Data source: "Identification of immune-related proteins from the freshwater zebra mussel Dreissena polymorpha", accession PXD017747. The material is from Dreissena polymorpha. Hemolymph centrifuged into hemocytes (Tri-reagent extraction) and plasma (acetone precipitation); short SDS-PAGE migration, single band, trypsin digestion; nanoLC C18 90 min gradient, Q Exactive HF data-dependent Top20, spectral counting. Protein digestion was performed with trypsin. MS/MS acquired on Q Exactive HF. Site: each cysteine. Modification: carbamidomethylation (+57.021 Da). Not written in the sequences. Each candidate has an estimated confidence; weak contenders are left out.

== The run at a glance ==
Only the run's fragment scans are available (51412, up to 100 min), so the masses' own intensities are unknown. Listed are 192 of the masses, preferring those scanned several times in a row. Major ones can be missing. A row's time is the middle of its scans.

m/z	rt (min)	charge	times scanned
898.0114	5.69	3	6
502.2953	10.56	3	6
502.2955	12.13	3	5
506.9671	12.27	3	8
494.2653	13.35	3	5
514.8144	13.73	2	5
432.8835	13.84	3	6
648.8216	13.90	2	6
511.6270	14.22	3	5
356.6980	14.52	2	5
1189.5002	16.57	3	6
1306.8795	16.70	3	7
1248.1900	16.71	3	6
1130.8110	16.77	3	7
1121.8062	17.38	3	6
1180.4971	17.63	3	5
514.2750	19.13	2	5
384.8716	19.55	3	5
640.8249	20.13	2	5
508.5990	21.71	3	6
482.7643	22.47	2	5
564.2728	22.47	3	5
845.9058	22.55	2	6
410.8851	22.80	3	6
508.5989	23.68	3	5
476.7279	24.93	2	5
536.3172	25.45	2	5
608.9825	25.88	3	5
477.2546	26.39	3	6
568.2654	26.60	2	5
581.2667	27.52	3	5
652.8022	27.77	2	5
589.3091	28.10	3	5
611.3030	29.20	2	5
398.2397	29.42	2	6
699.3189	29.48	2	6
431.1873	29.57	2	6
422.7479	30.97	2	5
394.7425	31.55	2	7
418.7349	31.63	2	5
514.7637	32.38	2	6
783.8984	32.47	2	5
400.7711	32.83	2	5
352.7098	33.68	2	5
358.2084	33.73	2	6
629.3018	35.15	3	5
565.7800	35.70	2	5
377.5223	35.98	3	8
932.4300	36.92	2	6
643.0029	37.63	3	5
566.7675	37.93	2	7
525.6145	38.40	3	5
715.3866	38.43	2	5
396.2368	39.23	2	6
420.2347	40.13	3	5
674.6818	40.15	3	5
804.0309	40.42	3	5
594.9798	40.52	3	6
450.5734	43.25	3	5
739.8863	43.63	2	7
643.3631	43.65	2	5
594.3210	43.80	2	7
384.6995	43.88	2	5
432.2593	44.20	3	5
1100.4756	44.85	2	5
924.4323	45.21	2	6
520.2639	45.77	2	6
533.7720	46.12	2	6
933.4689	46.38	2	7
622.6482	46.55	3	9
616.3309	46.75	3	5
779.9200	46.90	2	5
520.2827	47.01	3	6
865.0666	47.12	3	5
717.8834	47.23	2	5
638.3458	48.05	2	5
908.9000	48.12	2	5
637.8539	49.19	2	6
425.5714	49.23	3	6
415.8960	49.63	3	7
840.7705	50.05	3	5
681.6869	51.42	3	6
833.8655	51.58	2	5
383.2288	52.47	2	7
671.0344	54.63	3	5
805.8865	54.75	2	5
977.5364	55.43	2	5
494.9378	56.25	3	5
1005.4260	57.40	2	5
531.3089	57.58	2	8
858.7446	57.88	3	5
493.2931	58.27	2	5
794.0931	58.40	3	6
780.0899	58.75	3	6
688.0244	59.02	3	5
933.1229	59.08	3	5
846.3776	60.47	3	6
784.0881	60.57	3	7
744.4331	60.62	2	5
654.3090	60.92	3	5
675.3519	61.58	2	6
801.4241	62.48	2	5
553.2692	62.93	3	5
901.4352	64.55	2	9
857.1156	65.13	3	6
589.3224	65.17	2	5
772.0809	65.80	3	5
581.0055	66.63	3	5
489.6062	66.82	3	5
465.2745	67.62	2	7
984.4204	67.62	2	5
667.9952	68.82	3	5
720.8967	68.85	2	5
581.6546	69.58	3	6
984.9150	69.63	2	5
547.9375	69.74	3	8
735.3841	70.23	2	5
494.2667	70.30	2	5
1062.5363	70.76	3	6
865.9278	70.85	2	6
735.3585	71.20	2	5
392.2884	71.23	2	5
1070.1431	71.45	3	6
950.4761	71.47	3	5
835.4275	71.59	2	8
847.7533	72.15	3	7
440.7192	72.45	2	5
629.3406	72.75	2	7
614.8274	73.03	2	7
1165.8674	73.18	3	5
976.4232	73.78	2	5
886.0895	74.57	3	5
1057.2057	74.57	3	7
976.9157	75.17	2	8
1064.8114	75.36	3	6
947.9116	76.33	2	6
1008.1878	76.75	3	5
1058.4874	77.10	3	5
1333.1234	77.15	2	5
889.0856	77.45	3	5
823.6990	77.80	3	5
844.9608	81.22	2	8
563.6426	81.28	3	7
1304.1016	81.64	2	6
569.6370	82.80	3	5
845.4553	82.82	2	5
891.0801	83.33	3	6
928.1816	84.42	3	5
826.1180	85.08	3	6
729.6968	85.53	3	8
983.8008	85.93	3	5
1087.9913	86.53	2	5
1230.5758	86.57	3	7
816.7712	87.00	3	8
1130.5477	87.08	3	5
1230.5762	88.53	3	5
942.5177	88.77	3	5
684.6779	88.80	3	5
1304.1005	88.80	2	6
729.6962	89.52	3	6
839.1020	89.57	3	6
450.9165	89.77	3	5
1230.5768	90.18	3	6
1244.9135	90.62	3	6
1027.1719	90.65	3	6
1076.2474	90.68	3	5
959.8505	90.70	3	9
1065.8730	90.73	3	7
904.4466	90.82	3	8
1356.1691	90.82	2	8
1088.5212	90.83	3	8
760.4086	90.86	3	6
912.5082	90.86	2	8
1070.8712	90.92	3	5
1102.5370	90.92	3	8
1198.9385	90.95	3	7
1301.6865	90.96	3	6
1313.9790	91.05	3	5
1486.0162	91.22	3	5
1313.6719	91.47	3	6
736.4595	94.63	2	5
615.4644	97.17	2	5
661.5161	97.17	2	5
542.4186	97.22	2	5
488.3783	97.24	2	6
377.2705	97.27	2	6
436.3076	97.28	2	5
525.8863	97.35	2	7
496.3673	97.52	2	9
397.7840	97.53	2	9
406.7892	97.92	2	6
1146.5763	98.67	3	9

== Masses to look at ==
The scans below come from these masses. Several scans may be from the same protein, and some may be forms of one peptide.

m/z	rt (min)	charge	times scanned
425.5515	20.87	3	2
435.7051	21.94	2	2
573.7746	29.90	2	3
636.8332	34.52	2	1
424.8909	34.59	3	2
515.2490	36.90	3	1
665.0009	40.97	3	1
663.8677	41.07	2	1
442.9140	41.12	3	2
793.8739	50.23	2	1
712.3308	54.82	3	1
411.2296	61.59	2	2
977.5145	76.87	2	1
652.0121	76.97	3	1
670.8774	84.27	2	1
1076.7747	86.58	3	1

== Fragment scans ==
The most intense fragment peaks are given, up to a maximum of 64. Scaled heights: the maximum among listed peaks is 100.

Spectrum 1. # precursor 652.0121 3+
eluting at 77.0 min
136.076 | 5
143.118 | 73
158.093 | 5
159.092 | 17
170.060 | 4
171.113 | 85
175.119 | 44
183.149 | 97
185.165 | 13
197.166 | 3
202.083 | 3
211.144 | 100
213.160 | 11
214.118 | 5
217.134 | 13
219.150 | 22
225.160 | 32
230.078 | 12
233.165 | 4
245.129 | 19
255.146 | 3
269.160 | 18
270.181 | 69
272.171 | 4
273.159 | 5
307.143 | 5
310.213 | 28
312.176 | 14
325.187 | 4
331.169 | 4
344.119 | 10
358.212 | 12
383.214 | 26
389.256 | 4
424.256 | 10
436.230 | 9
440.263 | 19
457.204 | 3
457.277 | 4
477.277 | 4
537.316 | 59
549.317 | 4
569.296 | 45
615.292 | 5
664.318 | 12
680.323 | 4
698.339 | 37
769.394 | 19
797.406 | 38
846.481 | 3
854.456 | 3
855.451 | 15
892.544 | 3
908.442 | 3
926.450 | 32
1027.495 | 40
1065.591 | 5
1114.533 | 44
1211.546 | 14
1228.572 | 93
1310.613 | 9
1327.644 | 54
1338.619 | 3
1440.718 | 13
Peaks accounted for: {"a2": 143.12, "y1-NH3": 158.09, "Imm-W": 159.09, "b2": 171.11, "y1": 175.12, "int PL-CO": 183.15, "int LV-CO": 185.17, "int NS": 202.08, "int PL": 211.14, "int LV": 213.16, "int VN": 214.12, "int FP-CO": 217.13, "int FP": 245.13, "b3": 270.18, "int PLV": 310.21, "y2": 312.18, "int FPL": 358.21, "y3": 383.21, "int PLVN": 424.26, "y4": 569.30, "y11^2": 664.32, "y5-H2O": 680.32, "y5": 698.34, "y13^2": 769.39, "y6": 797.41, "y7-H2O": 908.44, "y7": 926.45, "y8": 1027.50, "y9": 1114.53, "y10-NH3": 1211.55, "y10": 1228.57, "y11-NH3": 1310.61, "y11": 1327.64, "y12": 1440.72}
Likeliest peptide: GLVFPLVNSTEVEWAHR
Assignment confidence: almost certain, 99%

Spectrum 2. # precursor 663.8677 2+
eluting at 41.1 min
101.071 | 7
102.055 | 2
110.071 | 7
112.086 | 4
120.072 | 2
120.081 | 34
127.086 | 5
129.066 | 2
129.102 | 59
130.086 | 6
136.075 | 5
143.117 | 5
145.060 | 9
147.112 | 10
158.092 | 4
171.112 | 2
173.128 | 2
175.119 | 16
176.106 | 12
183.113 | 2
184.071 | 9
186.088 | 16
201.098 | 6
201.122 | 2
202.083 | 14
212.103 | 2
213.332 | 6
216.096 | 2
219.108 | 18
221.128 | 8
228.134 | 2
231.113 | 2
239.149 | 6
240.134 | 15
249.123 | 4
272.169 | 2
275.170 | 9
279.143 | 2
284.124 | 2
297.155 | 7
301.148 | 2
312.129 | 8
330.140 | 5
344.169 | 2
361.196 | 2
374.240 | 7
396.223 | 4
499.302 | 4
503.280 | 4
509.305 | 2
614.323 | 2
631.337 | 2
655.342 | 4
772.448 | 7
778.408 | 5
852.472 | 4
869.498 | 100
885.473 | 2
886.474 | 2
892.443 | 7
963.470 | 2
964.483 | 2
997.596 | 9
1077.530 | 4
Peaks accounted for: {"Imm-Q": 101.07, "Imm-R-NH3": 112.09, "b2": 145.06, "y1-NH3": 158.09, "y1": 175.12, "b3-H2O": 184.07, "b3": 202.08, "b4-H2O": 312.13, "b4": 330.14, "y2-NH3": 344.17, "y2": 361.20, "int PGLQ": 396.22, "y8^2": 499.30, "int PGLQI": 509.31, "precursor-NH3^2": 655.34, "y6": 772.45, "y7-NH3": 852.47, "y7": 869.50, "y8": 997.60}
Likeliest peptide: GSGQKPGLQIWR
Assignment confidence: almost certain, 99%
Further peaks fit a co-eluting peptide: FTNANFQEVGAK, 2+, precursor 663.33. Ions: y1 147.11, b2 249.12, y3 275.17, y4 374.24, y5 503.28, y6 631.34, y7 778.41, y10 1077.53

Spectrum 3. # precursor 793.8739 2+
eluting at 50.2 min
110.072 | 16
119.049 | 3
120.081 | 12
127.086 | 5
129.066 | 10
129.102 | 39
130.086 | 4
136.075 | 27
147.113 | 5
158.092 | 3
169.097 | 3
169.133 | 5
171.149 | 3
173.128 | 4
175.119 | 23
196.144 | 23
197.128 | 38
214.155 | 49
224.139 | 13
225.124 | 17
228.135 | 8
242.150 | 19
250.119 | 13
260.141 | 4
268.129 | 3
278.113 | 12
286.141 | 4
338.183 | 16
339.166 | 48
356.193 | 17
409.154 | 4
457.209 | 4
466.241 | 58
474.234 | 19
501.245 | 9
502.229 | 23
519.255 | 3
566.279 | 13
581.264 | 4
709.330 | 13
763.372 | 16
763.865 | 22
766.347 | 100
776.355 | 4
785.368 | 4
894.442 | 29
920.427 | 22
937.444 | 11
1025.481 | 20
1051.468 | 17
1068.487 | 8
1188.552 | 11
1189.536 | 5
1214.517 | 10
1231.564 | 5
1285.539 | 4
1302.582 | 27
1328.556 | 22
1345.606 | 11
Peaks accounted for: {"Imm-F": 120.08, "int GA": 129.07, "Imm-Y": 136.08, "y1-NH3": 158.09, "y1": 175.12, "a2": 214.16, "b2-H2O": 224.14, "b2-NH3": 225.12, "int IN": 228.14, "b2": 242.15, "int NY-CO": 250.12, "int NY": 278.11, "b3-H2O": 338.18, "b3-NH3": 339.17, "b3": 356.19, "int NYM": 409.15, "y4": 466.24, "b4-H2O": 501.25, "b4-NH3": 502.23, "b4": 519.26, "y5": 581.26, "y7": 709.33, "y8": 766.35, "precursor-NH3^2": 785.37, "y9-NH3": 920.43, "y9": 937.44, "y10-NH3": 1051.47, "y10": 1068.49, "y11-NH3": 1214.52, "y11": 1231.56, "y12-NH3": 1328.56, "y12": 1345.61}
Likeliest peptide: QINYMK[+43.0058]GGADSGFR
Assignment confidence: highly likely, 90%

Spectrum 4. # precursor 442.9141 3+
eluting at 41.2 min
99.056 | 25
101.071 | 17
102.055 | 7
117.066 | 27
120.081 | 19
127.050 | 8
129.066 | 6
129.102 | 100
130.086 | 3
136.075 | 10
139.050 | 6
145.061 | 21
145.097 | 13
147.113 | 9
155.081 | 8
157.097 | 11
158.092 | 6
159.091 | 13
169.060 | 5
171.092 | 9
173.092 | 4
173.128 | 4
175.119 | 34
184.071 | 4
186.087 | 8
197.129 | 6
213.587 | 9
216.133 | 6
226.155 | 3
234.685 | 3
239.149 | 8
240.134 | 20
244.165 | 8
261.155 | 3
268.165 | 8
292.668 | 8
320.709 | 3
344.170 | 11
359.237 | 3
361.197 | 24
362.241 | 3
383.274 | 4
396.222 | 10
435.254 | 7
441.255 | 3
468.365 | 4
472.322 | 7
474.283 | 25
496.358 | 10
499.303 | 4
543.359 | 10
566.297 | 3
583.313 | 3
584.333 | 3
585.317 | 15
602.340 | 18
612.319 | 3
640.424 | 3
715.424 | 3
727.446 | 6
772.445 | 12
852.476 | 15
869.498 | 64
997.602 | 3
Same neutral mass as scan 2, at another charge and at about the same time. The peaks in common include scan 2's b2, y1, y2, y6, y7, y8 and y8^2.
Peaks accounted for: {"Imm-Q": 101.07, "a2": 117.07, "b2-H2O": 127.05, "b2": 145.06, "int PG": 155.08, "y1-NH3": 158.09, "Imm-W": 159.09, "y1": 175.12, "b3-H2O": 184.07, "int GQ": 186.09, "int KP": 226.16, "int PGL": 268.17, "y2-NH3": 344.17, "y2": 361.20, "int PGLQ": 396.22, "y7^2": 435.25, "y3": 474.28, "y8^2": 499.30, "y4-H2O": 584.33, "y4-NH3": 585.32, "y4": 602.34, "y5": 715.42, "y6": 772.45, "y7-NH3": 852.48, "y7": 869.50, "y8": 997.60}
Likeliest peptide: GSGQKPGLQIWR
Assignment confidence: almost certain, 99%

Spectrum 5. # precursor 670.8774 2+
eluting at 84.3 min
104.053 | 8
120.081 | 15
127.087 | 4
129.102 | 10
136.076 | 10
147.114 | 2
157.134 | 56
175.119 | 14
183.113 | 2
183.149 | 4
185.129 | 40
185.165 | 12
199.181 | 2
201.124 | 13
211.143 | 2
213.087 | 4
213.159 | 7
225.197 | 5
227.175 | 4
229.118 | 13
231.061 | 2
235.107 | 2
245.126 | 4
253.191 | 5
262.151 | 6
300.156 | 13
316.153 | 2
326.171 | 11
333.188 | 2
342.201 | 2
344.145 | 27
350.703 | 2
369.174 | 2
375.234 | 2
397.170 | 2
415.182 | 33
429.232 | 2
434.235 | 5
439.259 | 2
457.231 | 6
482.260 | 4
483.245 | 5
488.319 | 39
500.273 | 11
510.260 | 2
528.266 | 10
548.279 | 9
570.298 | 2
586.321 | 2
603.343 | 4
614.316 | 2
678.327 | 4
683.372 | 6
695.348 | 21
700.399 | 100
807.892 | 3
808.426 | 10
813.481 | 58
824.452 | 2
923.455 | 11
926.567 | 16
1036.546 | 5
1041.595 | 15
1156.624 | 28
Peaks accounted for: {"a2": 157.13, "y1": 175.12, "int LS-H2O": 183.11, "int LP-CO": 183.15, "b2": 185.13, "int IL-CO": 199.18, "int LS": 201.12, "int LP": 211.14, "int PD": 213.09, "int IL": 227.18, "int LD": 229.12, "int DD": 231.06, "y2-NH3": 245.13, "y2": 262.15, "b3": 300.16, "int LPD": 326.17, "int DIL": 342.20, "int LDD": 344.15, "y6^2": 350.70, "y3": 375.23, "b4-H2O": 397.17, "b4": 415.18, "int DLLS": 429.23, "int LDDI": 457.23, "y4": 488.32, "a5": 500.27, "b5-H2O": 510.26, "b5": 528.27, "y10-NH3^2": 570.30, "y5-NH3": 586.32, "y5": 603.34, "y6-NH3": 683.37, "y6": 700.40, "y7": 813.48, "y8": 926.57, "y9": 1041.60, "y10": 1156.62}
Likeliest peptide: ALDDILPDLLSR
Assignment confidence: almost certain, 99%

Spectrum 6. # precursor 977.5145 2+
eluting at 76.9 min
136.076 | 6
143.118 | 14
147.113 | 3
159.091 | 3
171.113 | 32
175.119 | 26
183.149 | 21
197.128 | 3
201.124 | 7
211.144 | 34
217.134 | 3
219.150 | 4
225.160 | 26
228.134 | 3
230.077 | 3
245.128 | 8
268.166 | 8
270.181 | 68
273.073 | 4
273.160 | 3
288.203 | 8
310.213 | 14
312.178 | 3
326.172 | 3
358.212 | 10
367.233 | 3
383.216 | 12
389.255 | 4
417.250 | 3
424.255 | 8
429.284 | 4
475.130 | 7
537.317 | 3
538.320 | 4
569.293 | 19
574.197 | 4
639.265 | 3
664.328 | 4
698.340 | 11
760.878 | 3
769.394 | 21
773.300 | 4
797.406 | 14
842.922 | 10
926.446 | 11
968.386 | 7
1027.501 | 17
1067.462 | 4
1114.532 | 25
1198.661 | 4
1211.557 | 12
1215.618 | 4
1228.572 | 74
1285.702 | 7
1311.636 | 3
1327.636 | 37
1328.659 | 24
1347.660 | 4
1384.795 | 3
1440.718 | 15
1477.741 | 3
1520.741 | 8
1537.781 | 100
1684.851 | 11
Same neutral mass as scan 1, in a different charge state and at about the same time. The peaks in common include scan 1's y7, y8, y9, y10, y11, y11^2, y12 and y13^2.
Peaks accounted for: {"a2": 143.12, "Imm-W": 159.09, "b2": 171.11, "y1": 175.12, "int PL-CO": 183.15, "int PL": 211.14, "int FP-CO": 217.13, "int FP": 245.13, "b3": 270.18, "int PLV": 310.21, "y2": 312.18, "int FPL": 358.21, "y3": 383.22, "a4": 389.26, "b4": 417.25, "int PLVN": 424.26, "y4": 569.29, "y11^2": 664.33, "y5": 698.34, "y13-NH3^2": 760.88, "y13^2": 769.39, "y6": 797.41, "y14^2": 842.92, "y7": 926.45, "y8": 1027.50, "y9": 1114.53, "y10-NH3": 1211.56, "y10": 1228.57, "y11": 1327.64, "y12": 1440.72, "y13-NH3": 1520.74, "y13": 1537.78, "y14": 1684.85}
Likeliest peptide: GLVFPLVNSTEVEWAHR
Assignment confidence: almost certain, 99%

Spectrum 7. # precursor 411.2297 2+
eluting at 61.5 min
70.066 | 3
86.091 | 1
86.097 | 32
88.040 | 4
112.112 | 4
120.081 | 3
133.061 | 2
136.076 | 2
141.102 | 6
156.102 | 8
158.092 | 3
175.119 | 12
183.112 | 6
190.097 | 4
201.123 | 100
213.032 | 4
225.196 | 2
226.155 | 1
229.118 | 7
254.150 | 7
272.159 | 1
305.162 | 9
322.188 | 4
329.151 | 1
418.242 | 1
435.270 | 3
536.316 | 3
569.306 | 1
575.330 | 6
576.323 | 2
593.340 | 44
Peaks accounted for: none made
Likeliest peptide: no confident match

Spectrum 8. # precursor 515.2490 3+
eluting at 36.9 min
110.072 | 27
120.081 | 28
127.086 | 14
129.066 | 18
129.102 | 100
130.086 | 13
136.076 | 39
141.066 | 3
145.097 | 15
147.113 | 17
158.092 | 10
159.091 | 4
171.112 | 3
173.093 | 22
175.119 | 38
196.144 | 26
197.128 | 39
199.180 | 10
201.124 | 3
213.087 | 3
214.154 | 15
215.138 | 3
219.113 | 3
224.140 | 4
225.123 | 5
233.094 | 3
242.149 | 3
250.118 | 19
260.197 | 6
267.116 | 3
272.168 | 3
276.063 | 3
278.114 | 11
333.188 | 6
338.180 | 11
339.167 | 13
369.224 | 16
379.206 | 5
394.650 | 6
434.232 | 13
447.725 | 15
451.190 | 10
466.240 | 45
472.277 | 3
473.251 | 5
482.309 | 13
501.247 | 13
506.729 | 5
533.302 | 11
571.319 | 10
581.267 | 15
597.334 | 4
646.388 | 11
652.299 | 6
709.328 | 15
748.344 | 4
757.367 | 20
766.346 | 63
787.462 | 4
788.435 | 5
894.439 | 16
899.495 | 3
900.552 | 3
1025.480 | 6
Compared with scan 3, this peptide measures about 43.01 Da lighter. Shared peaks include scan 3's b2, y1, y4, y5, y7 and y8. Moved by the same mass: that scan's y9 to 894.44, y10 to 1025.48.
Peaks accounted for: {"Imm-F": 120.08, "int GA": 129.07, "Imm-Y": 136.08, "y1-NH3": 158.09, "y1": 175.12, "a2": 214.15, "b2-H2O": 224.14, "b2-NH3": 225.12, "b2": 242.15, "int NY-CO": 250.12, "int NY": 278.11, "b3-H2O": 338.18, "b3-NH3": 339.17, "y3": 379.21, "y9^2": 447.73, "y4": 466.24, "b4-H2O": 501.25, "y5": 581.27, "y6": 652.30, "y7": 709.33, "y8": 766.35, "y9": 894.44, "y10": 1025.48}
Likeliest peptide: QINYMKGGADSGFR
Assignment confidence: almost certain, 99%
Further peaks fit a co-eluting peptide: IAKEEGASIIVTGTR, 3+, precursor 515.63. Ions: y3 333.19, y4 434.23, y5 533.30, y6 646.39

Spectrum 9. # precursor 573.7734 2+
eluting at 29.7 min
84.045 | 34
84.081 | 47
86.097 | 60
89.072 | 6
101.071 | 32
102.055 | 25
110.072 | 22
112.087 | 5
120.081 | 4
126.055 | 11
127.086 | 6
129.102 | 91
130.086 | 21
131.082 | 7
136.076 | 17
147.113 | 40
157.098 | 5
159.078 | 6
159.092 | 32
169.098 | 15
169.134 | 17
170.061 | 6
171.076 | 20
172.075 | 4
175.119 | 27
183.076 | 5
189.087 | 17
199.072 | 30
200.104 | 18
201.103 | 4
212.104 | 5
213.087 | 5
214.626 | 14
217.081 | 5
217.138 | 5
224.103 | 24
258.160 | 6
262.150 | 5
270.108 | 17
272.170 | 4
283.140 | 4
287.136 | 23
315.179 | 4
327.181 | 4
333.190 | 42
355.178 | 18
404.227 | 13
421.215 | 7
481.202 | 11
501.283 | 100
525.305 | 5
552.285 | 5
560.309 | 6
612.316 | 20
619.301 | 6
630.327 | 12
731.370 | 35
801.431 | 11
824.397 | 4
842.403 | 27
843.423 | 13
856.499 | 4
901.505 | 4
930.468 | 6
Peaks accounted for: {"Imm-E-H2O": 84.05, "Imm-K-NH3": 84.08, "Imm-Q": 101.07, "a1": 102.06, "y1-H2O": 129.10, "y1-NH3": 130.09, "int SA-CO": 131.08, "y1": 147.11, "int SA": 159.08, "Imm-W": 159.09, "int PA": 169.10, "a2": 189.09, "b2-H2O": 199.07, "int AQ": 200.10, "b2": 217.08, "b3-H2O": 270.11, "int SAQ": 287.14, "y2-H2O": 315.18, "y2": 333.19, "int PAW": 355.18, "y3": 404.23, "y7-H2O^2": 421.22, "y4": 501.28, "y5-H2O": 612.32, "y5": 630.33, "y6": 731.37, "y7-NH3": 842.40, "y8": 930.47}
Likeliest peptide: ESAQTEPAWK
Assignment confidence: almost certain, 99%

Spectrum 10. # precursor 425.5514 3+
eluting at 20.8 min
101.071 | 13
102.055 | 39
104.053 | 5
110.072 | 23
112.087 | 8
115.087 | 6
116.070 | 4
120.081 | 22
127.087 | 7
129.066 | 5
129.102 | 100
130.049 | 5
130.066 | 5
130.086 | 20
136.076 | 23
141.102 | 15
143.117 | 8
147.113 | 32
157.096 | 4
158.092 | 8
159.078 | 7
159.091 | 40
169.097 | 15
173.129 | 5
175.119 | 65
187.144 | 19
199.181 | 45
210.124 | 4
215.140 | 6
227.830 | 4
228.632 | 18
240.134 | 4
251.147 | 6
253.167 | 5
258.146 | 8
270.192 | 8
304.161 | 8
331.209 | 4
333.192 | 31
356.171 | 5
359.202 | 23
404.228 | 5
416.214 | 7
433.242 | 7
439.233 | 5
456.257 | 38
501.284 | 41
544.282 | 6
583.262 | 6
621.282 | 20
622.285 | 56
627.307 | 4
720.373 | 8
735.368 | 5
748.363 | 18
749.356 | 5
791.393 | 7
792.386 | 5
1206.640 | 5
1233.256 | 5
Against scan 9, this peptide measures about 128.10 Da heavier. Recurring here: scan 9's y1, y2, y3 and y4.
Peaks accounted for: {"Imm-Q": 101.07, "Imm-E": 102.06, "y1-H2O": 129.10, "y1-NH3": 130.09, "y1": 147.11, "Imm-W": 159.09, "b2-H2O": 240.13, "y4^2": 251.15, "b2": 258.15, "y2": 333.19, "y3": 404.23, "b4": 416.21, "y4": 501.28, "b5": 544.28, "b6-H2O": 627.31}
Likeliest peptide: KESAQTEPAWK
Assignment confidence: almost certain, 99%

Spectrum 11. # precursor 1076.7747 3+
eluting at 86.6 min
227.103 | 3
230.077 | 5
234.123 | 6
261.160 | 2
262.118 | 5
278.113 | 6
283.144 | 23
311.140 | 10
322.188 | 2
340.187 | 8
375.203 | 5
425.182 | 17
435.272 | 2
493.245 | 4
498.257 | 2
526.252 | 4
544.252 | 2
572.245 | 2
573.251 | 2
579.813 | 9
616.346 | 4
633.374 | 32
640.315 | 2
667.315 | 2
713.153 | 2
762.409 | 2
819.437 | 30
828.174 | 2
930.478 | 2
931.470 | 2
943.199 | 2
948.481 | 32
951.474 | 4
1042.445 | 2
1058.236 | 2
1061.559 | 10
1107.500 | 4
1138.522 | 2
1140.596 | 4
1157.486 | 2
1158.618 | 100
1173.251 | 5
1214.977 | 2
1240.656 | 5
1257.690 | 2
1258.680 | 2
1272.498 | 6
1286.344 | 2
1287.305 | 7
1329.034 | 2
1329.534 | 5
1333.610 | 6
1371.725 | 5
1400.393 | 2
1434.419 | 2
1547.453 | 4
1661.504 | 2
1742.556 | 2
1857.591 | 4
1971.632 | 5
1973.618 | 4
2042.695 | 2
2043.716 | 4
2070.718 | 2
Peaks accounted for: {"int EP": 227.10, "int DN": 230.08, "int NF-CO": 234.12, "int FL": 261.16, "int NF": 262.12, "int YN": 278.11, "a2": 283.14, "b2": 311.14, "y2": 322.19, "int PIE": 340.19, "int NFL": 375.20, "b3": 425.18, "y3": 435.27, "int PIEGE": 526.25, "b4": 572.25, "y10^2": 579.81, "y5-NH3": 616.35, "y5": 633.37, "b5-H2O": 667.32, "y6": 762.41, "y7": 819.44, "y8-H2O": 930.48, "y8": 948.48, "y18^2": 1042.45, "y9": 1061.56, "y10-H2O": 1140.60, "y10": 1158.62, "y21^2": 1214.98, "y11-NH3": 1240.66, "y11": 1257.69, "y22^2": 1272.50, "y23^2": 1329.03, "y23^2+i": 1329.53, "y12": 1371.73, "b14": 1742.56, "b15": 1857.59, "b16": 1971.63, "a17": 2042.70, "a17+i": 2043.72, "b17": 2070.72}
Likeliest peptide: FYNFLDDDDDDDDDDNVPIEGEPTLFR with a sodium ion in place of a proton (+21.982 Da) (unlocalised)
Assignment confidence: highly likely, 90%

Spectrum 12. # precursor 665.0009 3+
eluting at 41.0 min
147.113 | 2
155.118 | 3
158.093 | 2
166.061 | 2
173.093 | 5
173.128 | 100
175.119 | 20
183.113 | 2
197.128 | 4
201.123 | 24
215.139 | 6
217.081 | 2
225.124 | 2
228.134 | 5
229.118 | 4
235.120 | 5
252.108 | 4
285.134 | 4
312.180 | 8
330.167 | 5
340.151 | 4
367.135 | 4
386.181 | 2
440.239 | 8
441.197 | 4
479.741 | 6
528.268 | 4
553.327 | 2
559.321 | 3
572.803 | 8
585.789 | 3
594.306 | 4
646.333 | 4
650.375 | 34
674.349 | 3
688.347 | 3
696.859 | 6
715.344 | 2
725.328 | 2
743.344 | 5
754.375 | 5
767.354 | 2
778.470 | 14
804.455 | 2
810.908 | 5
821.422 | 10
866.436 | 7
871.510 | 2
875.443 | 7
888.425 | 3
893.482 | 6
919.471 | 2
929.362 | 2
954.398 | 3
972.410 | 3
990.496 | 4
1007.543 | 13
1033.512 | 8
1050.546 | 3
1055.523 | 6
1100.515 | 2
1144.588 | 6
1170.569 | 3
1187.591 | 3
Peaks accounted for: none made
Likeliest peptide: not identified

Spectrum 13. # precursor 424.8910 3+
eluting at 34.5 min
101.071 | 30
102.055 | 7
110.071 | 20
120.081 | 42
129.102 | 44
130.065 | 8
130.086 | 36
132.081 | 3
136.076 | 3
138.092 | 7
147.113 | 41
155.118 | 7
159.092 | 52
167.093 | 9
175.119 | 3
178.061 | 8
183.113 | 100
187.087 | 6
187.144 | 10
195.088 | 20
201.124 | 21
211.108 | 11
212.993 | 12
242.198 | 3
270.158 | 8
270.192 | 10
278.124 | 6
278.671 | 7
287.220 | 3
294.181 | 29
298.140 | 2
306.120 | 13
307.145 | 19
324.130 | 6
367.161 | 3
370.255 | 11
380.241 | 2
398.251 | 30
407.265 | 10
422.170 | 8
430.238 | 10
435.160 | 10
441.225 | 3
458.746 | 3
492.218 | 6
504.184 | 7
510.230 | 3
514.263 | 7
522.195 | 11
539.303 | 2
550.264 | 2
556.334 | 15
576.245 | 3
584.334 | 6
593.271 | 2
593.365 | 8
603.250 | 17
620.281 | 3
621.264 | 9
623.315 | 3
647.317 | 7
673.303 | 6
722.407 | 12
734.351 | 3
Peaks accounted for: {"Imm-Q": 101.07, "a1": 102.06, "Imm-H": 110.07, "Imm-F": 120.08, "y1-H2O": 129.10, "y1-NH3": 130.09, "y1": 147.11, "a2": 201.12, "b2-H2O": 211.11, "y2": 294.18, "int GHE-H2O": 306.12, "int GHE": 324.13, "y3": 407.27, "y7^2": 430.24, "y8^2": 458.75, "y9-NH3^2": 514.26, "y5": 593.37, "y6": 722.41}
Likeliest peptide: EVQGHESVLFK
Assignment confidence: almost certain, 99%

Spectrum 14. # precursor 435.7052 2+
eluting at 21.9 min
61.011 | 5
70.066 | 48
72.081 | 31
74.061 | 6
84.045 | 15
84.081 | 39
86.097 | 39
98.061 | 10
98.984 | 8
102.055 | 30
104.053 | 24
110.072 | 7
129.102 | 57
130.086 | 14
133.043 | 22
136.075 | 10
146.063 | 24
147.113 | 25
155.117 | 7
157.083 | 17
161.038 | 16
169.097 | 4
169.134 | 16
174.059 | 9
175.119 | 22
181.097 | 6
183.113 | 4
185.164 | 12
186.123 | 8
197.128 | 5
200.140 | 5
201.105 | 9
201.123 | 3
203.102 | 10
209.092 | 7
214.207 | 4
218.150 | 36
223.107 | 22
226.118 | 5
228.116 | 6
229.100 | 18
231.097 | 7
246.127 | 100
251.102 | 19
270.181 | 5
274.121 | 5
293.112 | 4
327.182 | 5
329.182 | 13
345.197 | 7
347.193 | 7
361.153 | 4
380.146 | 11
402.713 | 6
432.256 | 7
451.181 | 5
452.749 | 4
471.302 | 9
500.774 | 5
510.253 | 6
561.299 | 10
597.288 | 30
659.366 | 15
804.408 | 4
Peaks accounted for: {"Imm-E-H2O": 84.05, "Imm-K-NH3": 84.08, "Imm-L/I": 86.10, "Imm-E": 102.06, "y1-H2O": 129.10, "y1-NH3": 130.09, "a1": 133.04, "Imm-Y": 136.08, "y1": 147.11, "y2-H2O": 200.14, "y2-NH3": 201.12, "y2": 218.15, "a2": 246.13, "b2": 274.12, "y3-H2O": 329.18, "y3": 347.19, "b3": 361.15, "int SYE": 380.15, "int SYEA": 451.18, "y4": 510.25, "y5": 597.29}
Likeliest peptide: CISYEAK
Assignment confidence: almost certain, 99%

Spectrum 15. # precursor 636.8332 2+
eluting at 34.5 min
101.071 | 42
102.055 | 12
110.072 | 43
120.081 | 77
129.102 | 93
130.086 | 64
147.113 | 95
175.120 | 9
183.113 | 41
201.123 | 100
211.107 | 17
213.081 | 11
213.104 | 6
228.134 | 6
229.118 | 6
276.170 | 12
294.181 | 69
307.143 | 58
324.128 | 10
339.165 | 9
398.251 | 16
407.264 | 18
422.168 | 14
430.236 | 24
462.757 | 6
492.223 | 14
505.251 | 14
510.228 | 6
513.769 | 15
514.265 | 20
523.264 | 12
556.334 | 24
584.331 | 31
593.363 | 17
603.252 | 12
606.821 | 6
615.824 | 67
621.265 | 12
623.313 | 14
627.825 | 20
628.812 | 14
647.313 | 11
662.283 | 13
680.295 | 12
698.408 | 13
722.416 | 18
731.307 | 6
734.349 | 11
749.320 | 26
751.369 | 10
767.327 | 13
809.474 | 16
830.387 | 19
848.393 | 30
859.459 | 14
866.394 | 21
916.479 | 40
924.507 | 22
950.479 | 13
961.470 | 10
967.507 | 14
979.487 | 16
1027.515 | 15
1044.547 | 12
Same neutral mass as scan 13, at another charge and at about the same time. Recurring here: scan 13's y1, y2, y3, y5, y6 and y7^2.
Peaks accounted for: {"Imm-Q": 101.07, "a1": 102.06, "Imm-H": 110.07, "Imm-F": 120.08, "y1-H2O": 129.10, "y1-NH3": 130.09, "y1": 147.11, "a2": 201.12, "b2-H2O": 211.11, "int VQ": 228.13, "b2": 229.12, "y2-H2O": 276.17, "y2": 294.18, "int GHE": 324.13, "b3-H2O": 339.17, "y3": 407.26, "y7^2": 430.24, "y9-H2O^2": 513.77, "y9-NH3^2": 514.27, "y5": 593.36, "precursor-H2O^2": 627.83, "b6-H2O": 662.28, "b6": 680.30, "y6": 722.42, "b7-H2O": 749.32, "b7": 767.33, "b8-H2O": 848.39, "y7": 859.46, "b8": 866.39, "y8": 916.48, "b9-H2O": 961.47, "b9": 979.49, "y9-NH3": 1027.52, "y9": 1044.55}
Likeliest peptide: EVQGHESVLFK
Assignment confidence: almost certain, 99%

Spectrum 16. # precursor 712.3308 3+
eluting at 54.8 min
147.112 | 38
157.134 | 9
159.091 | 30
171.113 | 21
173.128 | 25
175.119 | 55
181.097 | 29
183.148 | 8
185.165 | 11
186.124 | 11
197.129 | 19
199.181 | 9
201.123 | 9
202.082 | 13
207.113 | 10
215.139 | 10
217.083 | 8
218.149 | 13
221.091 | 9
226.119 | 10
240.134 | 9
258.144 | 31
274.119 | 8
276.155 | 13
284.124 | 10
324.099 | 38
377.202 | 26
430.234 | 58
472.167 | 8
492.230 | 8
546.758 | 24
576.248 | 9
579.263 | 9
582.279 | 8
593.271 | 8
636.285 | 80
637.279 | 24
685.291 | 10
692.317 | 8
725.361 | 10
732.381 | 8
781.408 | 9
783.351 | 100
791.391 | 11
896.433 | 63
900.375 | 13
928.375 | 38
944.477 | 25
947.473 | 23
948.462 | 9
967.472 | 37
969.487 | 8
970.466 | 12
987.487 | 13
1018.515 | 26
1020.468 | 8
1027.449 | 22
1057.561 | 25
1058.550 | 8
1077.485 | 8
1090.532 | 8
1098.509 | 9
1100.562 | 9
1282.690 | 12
Peaks accounted for: {"y1": 147.11, "Imm-W": 159.09, "y2-H2O": 258.14, "y2": 276.16, "y3": 377.20, "y4": 492.23, "b4-NH3": 576.25, "y5": 579.26, "b4": 593.27, "y6": 636.29, "y7": 783.35, "y8": 896.43, "y9": 967.47, "y10": 1098.51}
Likeliest peptide: KYDWKDSNMALFGSDTEK
Assignment confidence: almost certain, 99%

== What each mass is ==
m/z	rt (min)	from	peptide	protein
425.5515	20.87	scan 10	KESAQTEPAWK	Actin-modulator (A0A9D4RVD9)
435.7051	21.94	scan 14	CISYEAK	COX1
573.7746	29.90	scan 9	ESAQTEPAWK	Actin-modulator (A0A9D4RVD9)
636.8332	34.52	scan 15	EVQGHESVLFK	Actin-modulator (A0A9D4RVD9)
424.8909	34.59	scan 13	EVQGHESVLFK	Actin-modulator (A0A9D4RVD9)
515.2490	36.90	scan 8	QINYMKGGADSGFR	Actin-modulator (A0A9D4RVD9)
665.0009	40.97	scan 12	unlabelled	-
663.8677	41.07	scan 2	GSGQKPGLQIWR	Actin-modulator (A0A9D4RVD9)
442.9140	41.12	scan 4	GSGQKPGLQIWR	Actin-modulator (A0A9D4RVD9)
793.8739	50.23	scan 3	QINYMK[+43.0058]GGADSGFR	Actin-modulator (A0A9D4RVD9)
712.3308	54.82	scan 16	KYDWKDSNMALFGSDTEK	Actin-modulator (A0A9D4RVD9)
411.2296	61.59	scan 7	unlabelled	-
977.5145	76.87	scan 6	GLVFPLVNSTEVEWAHR	COX1
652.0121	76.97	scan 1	GLVFPLVNSTEVEWAHR	COX1
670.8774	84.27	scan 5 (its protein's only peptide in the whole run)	ALDDILPDLLSR	Translational activator GCN1 (A0A9D4S285) (rests on one peptide)
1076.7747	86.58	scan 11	FYNFLDDDDDDDDDDNVPIEGEPTLFR plus a sodium ion in place of a proton (+21.982 Da), site not determined	Actin-modulator (A0A9D4RVD9)

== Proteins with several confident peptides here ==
- Scans 1, 6 and 14: 2 peptides of Cytochrome c oxidase subunit 1 (COX1, A0A1P8NLX2). These scans cover residues 562-578 and 591-597 of its 599 residues.
- Scans 2, 3, 4, 8, 9, 10, 11, 13, 15 and 16: 7 peptides of Actin-modulator (DPMN_004108, A0A9D4RVD9). These scans cover residues 60-77, 81-103, 180-190, 195-208 and 302-328 of its 419 residues.